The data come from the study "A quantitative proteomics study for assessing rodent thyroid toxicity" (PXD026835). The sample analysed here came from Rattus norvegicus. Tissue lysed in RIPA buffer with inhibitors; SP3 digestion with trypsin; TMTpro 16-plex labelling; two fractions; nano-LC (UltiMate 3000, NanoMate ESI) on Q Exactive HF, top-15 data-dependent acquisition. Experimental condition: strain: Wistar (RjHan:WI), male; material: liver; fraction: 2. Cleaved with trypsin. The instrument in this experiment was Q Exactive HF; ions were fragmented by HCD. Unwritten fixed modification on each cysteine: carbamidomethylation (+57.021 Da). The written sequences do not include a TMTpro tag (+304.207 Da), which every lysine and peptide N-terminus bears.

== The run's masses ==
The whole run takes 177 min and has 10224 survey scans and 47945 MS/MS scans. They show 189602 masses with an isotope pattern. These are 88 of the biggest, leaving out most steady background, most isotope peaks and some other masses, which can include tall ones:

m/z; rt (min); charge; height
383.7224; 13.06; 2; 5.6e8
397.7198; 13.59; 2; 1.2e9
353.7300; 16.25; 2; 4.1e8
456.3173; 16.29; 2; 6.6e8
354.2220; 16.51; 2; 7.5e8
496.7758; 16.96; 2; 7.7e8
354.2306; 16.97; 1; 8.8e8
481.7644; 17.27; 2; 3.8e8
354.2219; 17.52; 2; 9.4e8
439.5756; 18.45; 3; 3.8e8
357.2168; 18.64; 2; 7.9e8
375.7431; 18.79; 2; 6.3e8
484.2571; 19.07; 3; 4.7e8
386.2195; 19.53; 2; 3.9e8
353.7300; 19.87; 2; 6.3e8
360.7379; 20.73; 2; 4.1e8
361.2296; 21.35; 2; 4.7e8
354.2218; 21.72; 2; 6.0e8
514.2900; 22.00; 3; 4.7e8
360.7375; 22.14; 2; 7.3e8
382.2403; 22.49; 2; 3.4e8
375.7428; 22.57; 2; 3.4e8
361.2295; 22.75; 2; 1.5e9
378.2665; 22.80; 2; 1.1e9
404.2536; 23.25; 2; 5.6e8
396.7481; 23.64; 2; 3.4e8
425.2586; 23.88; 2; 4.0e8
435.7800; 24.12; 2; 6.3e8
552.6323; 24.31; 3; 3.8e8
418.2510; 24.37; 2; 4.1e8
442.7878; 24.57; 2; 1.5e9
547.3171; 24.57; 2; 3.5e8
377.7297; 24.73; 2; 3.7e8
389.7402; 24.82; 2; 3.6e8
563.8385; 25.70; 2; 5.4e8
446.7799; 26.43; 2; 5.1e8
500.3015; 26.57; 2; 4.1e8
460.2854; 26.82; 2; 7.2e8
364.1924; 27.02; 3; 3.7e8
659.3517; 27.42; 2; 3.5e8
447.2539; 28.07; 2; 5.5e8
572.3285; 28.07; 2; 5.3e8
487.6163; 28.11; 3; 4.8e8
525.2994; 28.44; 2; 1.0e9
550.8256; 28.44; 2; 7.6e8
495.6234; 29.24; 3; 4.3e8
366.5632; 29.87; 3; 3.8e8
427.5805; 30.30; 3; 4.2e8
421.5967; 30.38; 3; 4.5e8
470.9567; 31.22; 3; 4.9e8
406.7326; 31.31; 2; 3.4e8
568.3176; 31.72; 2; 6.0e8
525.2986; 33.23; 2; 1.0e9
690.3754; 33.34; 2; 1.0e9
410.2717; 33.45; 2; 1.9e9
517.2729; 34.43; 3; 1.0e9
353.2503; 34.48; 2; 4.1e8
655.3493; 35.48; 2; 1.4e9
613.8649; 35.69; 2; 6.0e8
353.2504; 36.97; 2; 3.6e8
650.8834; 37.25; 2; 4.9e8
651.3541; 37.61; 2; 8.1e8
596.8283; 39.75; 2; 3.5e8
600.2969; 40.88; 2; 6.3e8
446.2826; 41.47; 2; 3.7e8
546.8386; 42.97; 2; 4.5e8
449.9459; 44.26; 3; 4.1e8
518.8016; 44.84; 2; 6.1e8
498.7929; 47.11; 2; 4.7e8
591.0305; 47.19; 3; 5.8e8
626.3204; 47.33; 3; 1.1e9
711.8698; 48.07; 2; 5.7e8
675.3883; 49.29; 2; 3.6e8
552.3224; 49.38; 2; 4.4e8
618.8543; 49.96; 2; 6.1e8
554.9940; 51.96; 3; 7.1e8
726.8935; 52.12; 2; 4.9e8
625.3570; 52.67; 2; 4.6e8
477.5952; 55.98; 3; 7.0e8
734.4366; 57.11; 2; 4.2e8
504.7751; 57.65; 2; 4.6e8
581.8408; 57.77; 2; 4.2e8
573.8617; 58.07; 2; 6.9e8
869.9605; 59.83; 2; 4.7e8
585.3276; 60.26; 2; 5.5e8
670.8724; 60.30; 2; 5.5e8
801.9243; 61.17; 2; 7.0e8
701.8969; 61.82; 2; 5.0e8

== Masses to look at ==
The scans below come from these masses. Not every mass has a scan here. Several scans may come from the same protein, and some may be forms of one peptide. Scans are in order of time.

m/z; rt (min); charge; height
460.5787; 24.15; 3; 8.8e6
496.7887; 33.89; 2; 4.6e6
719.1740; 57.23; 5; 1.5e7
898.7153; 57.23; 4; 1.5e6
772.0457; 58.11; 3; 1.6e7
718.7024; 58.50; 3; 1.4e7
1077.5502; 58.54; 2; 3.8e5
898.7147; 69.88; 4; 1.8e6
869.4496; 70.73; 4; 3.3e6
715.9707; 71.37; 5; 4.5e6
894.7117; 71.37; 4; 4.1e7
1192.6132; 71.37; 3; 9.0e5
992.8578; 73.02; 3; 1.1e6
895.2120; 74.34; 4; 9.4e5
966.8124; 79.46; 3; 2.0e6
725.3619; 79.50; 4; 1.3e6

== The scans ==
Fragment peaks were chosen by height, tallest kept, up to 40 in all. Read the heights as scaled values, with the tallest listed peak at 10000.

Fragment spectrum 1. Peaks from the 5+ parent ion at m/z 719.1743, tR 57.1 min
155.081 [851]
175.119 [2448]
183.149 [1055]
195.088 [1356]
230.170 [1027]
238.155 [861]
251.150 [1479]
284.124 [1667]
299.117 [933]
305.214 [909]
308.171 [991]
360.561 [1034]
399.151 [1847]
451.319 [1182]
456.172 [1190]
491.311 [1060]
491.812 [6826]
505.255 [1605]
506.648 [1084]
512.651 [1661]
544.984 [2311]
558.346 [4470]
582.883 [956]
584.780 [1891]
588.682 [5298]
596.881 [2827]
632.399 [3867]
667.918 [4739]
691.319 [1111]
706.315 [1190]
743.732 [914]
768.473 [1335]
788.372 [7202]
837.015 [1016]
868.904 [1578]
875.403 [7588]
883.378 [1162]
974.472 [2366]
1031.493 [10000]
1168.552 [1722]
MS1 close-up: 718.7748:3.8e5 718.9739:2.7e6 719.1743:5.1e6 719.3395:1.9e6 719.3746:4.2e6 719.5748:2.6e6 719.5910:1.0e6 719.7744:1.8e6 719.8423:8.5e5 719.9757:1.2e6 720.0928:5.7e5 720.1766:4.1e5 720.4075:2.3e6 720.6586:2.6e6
Peak identities:
internal GP	155.081
y1	175.119
internal HG	195.088
internal LH	251.150
internal GPE	284.124
cleaved tag	305.214
internal LHG	308.171
internal PEGD	399.151
b4²⁺	491.812
y4	505.255
y11²⁺	584.780
b6²⁺	596.881
b7²⁺	632.399
b8²⁺	667.918
y6	691.319
y7	788.372
y17²⁺	868.904
y8	875.403
y9	974.472
y10	1031.493
y11	1168.552
Candidate peptides:
1. TSGKPIAATM[Oxidation]CIGPEGDLHGVSPGECAVR	very likely, 90%

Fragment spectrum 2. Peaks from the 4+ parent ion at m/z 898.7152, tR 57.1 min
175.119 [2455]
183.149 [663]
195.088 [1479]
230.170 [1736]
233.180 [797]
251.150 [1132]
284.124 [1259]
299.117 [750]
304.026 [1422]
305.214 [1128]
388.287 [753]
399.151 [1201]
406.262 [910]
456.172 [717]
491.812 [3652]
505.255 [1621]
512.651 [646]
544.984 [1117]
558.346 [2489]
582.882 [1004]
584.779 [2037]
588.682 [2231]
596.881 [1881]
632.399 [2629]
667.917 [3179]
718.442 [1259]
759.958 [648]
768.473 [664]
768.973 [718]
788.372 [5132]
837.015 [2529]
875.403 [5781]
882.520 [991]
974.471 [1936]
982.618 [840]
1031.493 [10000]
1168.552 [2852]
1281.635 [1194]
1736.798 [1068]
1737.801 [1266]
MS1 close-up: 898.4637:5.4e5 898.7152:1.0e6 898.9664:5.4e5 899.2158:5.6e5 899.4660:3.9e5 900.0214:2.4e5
Same neutral mass as scan 1, at another charge and at about the same time. Shared peaks include scan 1's y1, y4, y7, y8, y9, y10, y11 and y11²⁺.
Peak identities:
y1	175.119
internal HG	195.088
internal LH	251.150
internal GPE	284.124
cleaved tag	305.214
internal PEGD	399.151
b1	406.262
b4²⁺	491.812
y4	505.255
y11²⁺	584.779
b6²⁺	596.881
b7²⁺	632.399
b8²⁺	667.917
b9²⁺	718.442
y7	788.372
y8	875.403
y9	974.471
b4	982.618
y10	1031.493
y11	1168.552
y12	1281.635
y17	1736.798
y17 13C	1737.801
Candidate peptides:
1. TSGKPIAATM[Oxidation]CIGPEGDLHGVSPGECAVR	near certain, 99%

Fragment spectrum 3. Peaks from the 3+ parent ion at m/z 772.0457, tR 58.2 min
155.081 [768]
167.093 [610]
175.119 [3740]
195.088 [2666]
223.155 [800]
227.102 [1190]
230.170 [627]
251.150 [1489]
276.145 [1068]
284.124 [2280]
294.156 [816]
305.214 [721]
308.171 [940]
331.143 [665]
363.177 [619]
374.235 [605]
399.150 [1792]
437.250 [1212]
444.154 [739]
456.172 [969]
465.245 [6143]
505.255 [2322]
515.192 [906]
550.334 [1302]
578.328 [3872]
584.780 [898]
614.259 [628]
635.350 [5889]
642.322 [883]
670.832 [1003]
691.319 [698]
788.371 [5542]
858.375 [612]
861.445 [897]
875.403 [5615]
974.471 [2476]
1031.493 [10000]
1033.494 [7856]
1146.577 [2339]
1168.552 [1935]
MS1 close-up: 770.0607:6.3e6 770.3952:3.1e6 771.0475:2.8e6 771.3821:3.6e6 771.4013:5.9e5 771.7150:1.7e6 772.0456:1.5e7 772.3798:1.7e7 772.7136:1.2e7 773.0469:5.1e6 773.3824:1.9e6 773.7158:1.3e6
Compared with scan 2, this peptide measures about 1277.72 Da lighter. Recurring here: scan 2's y1, y4, y7, y8, y9, y10, y11 and y11²⁺.
Peak identities:
internal GP	155.081
internal HG-CO	167.093
y1	175.119
internal HG	195.088
internal LH-CO	223.155
internal PE	227.102
internal LH	251.150
internal GPE	284.124
internal HGV	294.156
cleaved tag	305.214
internal LHG	308.171
internal CAV	331.143
internal PEGD	399.150
a1	437.250
internal PGEC	444.154
b1	465.245
y4	505.255
internal PGECA	515.192
a2	550.334
b2	578.328
y11²⁺	584.780
internal PGECAV	614.259
b3	635.350
b9²⁺	642.322
b10²⁺	670.832
y6	691.319
y7	788.371
y8-NH3	858.375
b5	861.445
y8	875.403
y9	974.471
y10	1031.493
b7	1033.494
b8	1146.577
y11	1168.552
Candidate peptides:
1. CIGPEGDLHGVSPGECAVR	near certain, 99%

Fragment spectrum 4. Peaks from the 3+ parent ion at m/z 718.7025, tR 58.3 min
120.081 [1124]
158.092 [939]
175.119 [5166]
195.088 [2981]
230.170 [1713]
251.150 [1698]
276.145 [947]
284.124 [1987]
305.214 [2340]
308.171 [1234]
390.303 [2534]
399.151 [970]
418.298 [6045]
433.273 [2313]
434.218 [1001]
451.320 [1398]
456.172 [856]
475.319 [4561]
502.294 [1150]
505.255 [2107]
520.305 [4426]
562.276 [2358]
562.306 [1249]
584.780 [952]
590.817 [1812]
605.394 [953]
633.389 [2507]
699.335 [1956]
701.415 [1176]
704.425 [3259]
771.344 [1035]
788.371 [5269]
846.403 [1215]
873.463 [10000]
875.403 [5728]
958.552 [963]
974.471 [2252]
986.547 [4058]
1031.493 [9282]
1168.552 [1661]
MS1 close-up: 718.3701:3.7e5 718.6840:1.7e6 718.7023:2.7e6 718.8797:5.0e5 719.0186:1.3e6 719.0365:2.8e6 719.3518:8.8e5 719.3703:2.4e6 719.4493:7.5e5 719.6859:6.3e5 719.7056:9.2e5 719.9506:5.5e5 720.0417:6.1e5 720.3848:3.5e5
Compared with scan 3, this peptide measures about 160.03 Da lighter. Shared peaks include scan 3's y1, y4, y7, y8, y9, y10, y11 and y11²⁺. Moved by the same mass: scan 3's b2 to 418.298 (b1 here), b3 to 475.319 (b2 here), b5 to 701.415 (b4 here), b7 to 873.463 (b6 here), b8 to 986.547 (b7 here).
Peak identities:
y1-NH3	158.092
y1	175.119
internal HG	195.088
internal LH	251.150
internal GPE	284.124
cleaved tag	305.214
internal LHG	308.171
a1	390.303
internal PEGD	399.151
b1	418.298
b2	475.319
y4	505.255
b8²⁺	562.306
y11²⁺	584.780
b9²⁺	590.817
b4	701.415
y7-NH3	771.344
y7	788.371
b6	873.463
y8	875.403
a7	958.552
y9	974.471
b7	986.547
y10	1031.493
y11	1168.552
Candidate peptides:
1. IGPEGDLHGVSPGECAVR	near certain, 99%

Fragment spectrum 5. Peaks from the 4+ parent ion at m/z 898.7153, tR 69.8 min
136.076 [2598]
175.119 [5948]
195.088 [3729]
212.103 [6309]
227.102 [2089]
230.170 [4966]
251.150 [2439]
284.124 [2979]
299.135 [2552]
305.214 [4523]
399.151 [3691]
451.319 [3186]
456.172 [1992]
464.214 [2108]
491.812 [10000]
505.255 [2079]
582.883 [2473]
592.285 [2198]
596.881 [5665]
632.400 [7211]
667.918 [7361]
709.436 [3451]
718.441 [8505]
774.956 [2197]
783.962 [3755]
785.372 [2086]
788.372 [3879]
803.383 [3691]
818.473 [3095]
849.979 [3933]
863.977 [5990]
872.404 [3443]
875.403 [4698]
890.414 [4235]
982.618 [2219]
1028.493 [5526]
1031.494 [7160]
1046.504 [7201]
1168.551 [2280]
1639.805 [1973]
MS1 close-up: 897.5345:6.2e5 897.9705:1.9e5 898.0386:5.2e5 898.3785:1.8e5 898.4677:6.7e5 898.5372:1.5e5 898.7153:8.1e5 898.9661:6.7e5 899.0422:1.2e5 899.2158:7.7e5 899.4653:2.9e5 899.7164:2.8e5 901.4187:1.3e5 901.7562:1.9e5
Same precursor as scan 2, but 13 min later. Shared peaks include that scan's b8²⁺, b9²⁺, y1, y4, y7, y8, y10 and y11.
Peak identities:
y1	175.119
internal HG	195.088
internal PE	227.102
internal LH	251.150
internal GPE	284.124
cleaved tag	305.214
internal PEGD	399.151
b4²⁺	491.812
y4	505.255
b6²⁺	596.881
b7²⁺	632.400
b8²⁺	667.918
b9-H2O²⁺	709.436
b9²⁺	718.441
y7	788.372
y8	875.403
b4	982.618
y10	1031.494
y11	1168.551
Candidate peptides:
1. TSGKPIAATM[Oxidation]CIGPEGDLHGVSPGECAVR	likely, 80%
2. TSGKPIAATMCIGP[Oxidation]EGDLHGVSPGECAVR	long shot, 5%
The doubt is over which residue is modified.

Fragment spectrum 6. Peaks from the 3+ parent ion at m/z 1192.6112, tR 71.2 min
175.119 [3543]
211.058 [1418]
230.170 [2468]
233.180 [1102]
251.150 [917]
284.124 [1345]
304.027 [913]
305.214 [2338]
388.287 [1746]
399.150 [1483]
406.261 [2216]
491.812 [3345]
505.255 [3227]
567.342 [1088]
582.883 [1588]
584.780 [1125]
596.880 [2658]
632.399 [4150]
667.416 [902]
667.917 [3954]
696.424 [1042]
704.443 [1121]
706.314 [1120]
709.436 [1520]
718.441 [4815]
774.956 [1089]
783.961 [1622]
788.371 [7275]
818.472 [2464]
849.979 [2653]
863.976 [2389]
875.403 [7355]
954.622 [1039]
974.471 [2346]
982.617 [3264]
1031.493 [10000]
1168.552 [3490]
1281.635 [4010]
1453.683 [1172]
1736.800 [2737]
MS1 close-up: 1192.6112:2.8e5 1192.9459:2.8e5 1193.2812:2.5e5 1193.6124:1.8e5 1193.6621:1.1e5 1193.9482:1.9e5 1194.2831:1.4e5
Against scan 2, this peptide measures about 16.02 Da lighter. The peaks in common include scan 2's y7, y8, y9, y10, y11, y11²⁺, y12 and y17.
Peak identities:
y1	175.119
internal LH	251.150
internal GPE	284.124
cleaved tag	305.214
internal PEGD	399.150
b1	406.261
b4²⁺	491.812
y4	505.255
y11²⁺	584.780
b6²⁺	596.880
b7²⁺	632.399
b8²⁺	667.917
b9-H2O²⁺	709.436
b9²⁺	718.441
b10-H2O²⁺	774.956
b10²⁺	783.961
y7	788.371
b11²⁺	863.976
y8	875.403
a4	954.622
y9	974.471
b4	982.617
y10	1031.493
y11	1168.552
y12	1281.635
y14	1453.683
y17	1736.800
Candidate peptides:
1. TSGKPIAATMCIGPEGDLHGVSPGECAVR	near certain, 99%

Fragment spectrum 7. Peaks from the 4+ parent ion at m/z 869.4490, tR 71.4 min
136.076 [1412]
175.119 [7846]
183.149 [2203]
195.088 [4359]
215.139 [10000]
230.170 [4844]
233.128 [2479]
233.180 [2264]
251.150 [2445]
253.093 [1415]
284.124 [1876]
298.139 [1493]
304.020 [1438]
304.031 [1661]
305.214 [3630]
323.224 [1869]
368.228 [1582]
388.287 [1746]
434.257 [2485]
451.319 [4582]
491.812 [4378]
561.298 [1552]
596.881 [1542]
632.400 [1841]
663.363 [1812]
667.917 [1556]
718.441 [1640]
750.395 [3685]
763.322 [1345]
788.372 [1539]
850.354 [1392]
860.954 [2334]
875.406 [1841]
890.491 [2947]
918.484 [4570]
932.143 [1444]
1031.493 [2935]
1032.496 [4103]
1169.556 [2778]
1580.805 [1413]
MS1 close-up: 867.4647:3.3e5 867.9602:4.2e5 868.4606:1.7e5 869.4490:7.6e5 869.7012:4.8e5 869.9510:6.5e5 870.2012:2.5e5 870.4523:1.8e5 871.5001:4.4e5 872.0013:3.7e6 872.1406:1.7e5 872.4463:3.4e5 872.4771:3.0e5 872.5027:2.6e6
Compared with scan 6, the neutral mass is about 101.04 Da lighter. Shared peaks include that scan's y1, y7, y8 and y10. Shifted by that mass, divided by the ion's charge: that scan's b9²⁺ to 667.917 (b8²⁺ here).
Peak identities:
y1	175.119
cleaved tag	305.214
b8²⁺	667.917
y7	788.372
y8	875.406
y10	1031.493
Candidate peptides:
1. SGKPIAATMCIGPEGDLHGVSPGECAVR	toss-up, 60%

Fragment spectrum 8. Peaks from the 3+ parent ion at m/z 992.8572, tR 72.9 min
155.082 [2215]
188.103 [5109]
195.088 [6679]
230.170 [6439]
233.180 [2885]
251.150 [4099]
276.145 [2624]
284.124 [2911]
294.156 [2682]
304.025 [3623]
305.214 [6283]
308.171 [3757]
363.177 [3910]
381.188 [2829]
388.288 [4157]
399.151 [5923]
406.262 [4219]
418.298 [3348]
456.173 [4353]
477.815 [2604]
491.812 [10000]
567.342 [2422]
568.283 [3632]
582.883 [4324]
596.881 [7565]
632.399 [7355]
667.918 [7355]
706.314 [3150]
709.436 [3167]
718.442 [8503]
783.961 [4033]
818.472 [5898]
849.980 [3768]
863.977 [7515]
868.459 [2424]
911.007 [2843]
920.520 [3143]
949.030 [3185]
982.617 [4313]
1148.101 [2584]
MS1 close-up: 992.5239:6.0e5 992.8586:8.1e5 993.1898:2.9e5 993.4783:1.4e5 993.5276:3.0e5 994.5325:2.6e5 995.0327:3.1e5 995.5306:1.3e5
Peak identities:
y2-H2O	155.082
internal GPE	284.124
cleaved tag	305.214
internal PEGD	399.151
b1	406.262
b4²⁺	491.812
b6²⁺	596.881
b7²⁺	632.399
b8²⁺	667.918
b9-H2O²⁺	709.436
b9²⁺	718.442
b10²⁺	783.961
b11²⁺	863.977
b12²⁺	920.520
b13²⁺	949.030
b4	982.617
b17²⁺	1148.101
Candidate peptides:
1. TSGKPIAATMCIGPEGDLH[Oxidation]GVSPG	toss-up, 40%
2. TSGKPIAATMCIGPEGDLHGVSP[Oxidation]G	long shot, 20%
The doubt is over which residue is modified.

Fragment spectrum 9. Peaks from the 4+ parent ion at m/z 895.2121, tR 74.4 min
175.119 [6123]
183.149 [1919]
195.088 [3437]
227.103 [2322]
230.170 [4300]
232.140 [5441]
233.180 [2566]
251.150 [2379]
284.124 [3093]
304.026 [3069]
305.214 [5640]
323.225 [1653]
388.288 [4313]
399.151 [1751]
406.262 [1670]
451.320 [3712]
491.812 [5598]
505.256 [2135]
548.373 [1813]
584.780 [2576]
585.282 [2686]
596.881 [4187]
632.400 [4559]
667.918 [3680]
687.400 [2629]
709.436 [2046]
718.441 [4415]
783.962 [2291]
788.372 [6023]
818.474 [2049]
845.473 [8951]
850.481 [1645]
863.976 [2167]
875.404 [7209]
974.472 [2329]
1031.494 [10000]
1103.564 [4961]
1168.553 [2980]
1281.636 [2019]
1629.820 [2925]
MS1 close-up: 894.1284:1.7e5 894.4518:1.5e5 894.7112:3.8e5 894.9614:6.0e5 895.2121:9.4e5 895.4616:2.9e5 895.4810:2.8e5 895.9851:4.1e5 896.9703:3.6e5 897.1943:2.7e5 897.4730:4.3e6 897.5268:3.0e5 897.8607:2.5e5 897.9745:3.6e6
Peak identities:
y1	175.119
internal HG	195.088
internal PE	227.103
internal LH	251.150
internal GPE	284.124
cleaved tag	305.214
internal PEGD	399.151
b1	406.262
b4²⁺	491.812
y4	505.256
y11²⁺	584.780
y11²⁺ 13C	585.282
b6²⁺	596.881
b7²⁺	632.400
b8²⁺	667.918
b9-H2O²⁺	709.436
b9²⁺	718.441
b10²⁺	783.962
y7	788.372
b11²⁺	863.976
y8	875.404
y9	974.472
y10	1031.494
y11	1168.553
y12	1281.636
Candidate peptides:
1. TSGKPIAATMCIGPEGDLHGVSPGECAVR picked at isotope +2	near certain, 99%

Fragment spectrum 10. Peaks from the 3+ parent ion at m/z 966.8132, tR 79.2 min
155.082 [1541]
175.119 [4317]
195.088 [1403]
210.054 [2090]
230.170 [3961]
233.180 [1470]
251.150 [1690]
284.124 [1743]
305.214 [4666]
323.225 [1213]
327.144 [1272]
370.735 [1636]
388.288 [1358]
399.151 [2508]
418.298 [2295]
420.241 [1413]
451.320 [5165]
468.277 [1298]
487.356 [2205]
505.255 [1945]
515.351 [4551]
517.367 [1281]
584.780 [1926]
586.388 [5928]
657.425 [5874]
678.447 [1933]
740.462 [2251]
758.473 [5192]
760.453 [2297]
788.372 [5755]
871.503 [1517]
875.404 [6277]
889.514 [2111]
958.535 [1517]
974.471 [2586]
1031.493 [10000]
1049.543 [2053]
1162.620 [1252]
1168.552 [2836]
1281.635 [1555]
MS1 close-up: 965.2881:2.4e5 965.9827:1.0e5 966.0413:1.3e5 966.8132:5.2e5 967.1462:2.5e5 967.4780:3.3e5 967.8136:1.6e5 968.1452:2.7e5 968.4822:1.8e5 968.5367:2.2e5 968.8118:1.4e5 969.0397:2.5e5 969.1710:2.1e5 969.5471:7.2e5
Compared with scan 3, this peptide measures about 584.30 Da heavier. Recurring here: that scan's y1, y4, y7, y8, y9, y10, y11 and y11²⁺. Shifted by that mass: that scan's b1 to 1049.543 (b7 here), b2 to 1162.620 (b8 here).
Peak identities:
internal GP	155.082
y1	175.119
internal HG	195.088
internal LH	251.150
internal GPE	284.124
cleaved tag	305.214
internal PEGD	399.151
a2	487.356
y4	505.255
b2	515.351
y11²⁺	584.780
b3	586.388
b4	657.425
b5-H2O	740.462
b5	758.473
y7	788.372
b6-H2O	871.503
y8	875.404
b6	889.514
y9	974.471
y10	1031.493
b7	1049.543
b8	1162.620
y11	1168.552
y12	1281.635
Candidate peptides:
1. PIAATMCIGPEGDLHGVSPGECAVR	near certain, 98%

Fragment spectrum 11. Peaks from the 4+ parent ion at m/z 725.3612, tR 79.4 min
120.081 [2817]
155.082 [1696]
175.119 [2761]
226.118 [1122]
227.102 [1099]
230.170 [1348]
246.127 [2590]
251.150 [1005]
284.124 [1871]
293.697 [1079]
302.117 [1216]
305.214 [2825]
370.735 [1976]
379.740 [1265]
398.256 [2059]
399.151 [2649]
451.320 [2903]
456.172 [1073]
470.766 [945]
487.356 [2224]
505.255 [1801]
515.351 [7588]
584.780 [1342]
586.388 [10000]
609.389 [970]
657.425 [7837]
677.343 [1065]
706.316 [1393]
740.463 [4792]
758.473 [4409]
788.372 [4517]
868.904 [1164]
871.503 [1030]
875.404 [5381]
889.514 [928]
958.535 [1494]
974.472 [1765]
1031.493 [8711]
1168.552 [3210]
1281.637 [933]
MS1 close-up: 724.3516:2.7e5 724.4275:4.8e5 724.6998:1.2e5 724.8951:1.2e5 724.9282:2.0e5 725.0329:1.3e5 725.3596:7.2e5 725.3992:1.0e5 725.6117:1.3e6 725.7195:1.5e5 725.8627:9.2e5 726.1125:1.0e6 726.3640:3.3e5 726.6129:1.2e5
The same neutral mass as scan 10, at another charge and at about the same time. The peaks in common include that scan's y4, y7, y8, y9, y10, y11, y11²⁺ and y12.
Peak identities:
internal GP	155.082
y1	175.119
internal PE	227.102
internal LH	251.150
internal GPE	284.124
cleaved tag	305.214
internal PEGD	399.151
a2	487.356
y4	505.255
b2	515.351
y11²⁺	584.780
b3	586.388
b4	657.425
b5-H2O	740.463
b5	758.473
y7	788.372
y17²⁺	868.904
b6-H2O	871.503
y8	875.404
b6	889.514
y9	974.472
y10	1031.493
y11	1168.552
y12	1281.637
Candidate peptides:
1. PIAATMCIGPEGDLHGVSPGECAVR	near certain, 99%

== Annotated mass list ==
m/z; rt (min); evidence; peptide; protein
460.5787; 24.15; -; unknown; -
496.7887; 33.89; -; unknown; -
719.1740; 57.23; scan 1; TSGKPIAATM[Oxidation]CIGPEGDLHGVSPGECAVR; Bhmt
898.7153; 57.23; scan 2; TSGKPIAATM[Oxidation]CIGPEGDLHGVSPGECAVR; Bhmt
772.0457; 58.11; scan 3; CIGPEGDLHGVSPGECAVR; Bhmt
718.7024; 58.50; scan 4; IGPEGDLHGVSPGECAVR; Bhmt
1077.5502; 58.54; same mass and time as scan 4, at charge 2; IGPEGDLHGVSPGECAVR; Bhmt
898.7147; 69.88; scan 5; TSGKPIAATM[Oxidation]CIGPEGDLHGVSPGECAVR (site uncertain); Bhmt
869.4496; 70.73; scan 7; SGKPIAATMCIGPEGDLHGVSPGECAVR (uncertain); Bhmt, if the peptide is right
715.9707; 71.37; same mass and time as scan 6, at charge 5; TSGKPIAATMCIGPEGDLHGVSPGECAVR; Bhmt
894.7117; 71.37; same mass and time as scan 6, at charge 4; TSGKPIAATMCIGPEGDLHGVSPGECAVR; Bhmt
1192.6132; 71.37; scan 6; TSGKPIAATMCIGPEGDLHGVSPGECAVR; Bhmt
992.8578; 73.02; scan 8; TSGKPIAATMCIGPEGDLH[Oxidation]GVSPG (only a guess); Bhmt, if the peptide is right
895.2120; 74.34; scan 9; TSGKPIAATMCIGPEGDLHGVSPGECAVR picked at isotope +2; Bhmt
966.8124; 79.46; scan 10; PIAATMCIGPEGDLHGVSPGECAVR; Bhmt
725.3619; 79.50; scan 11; PIAATMCIGPEGDLHGVSPGECAVR; Bhmt

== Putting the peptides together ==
- Scans 1, 2, 3, 4, 5, 6, 9, 10 and 11: 4 peptides of Betaine--homocysteine S-methyltransferase 1 (Bhmt, O09171). These scans cover residues 176-204 of its 407 residues. Scans 7 and 8 may belong here too.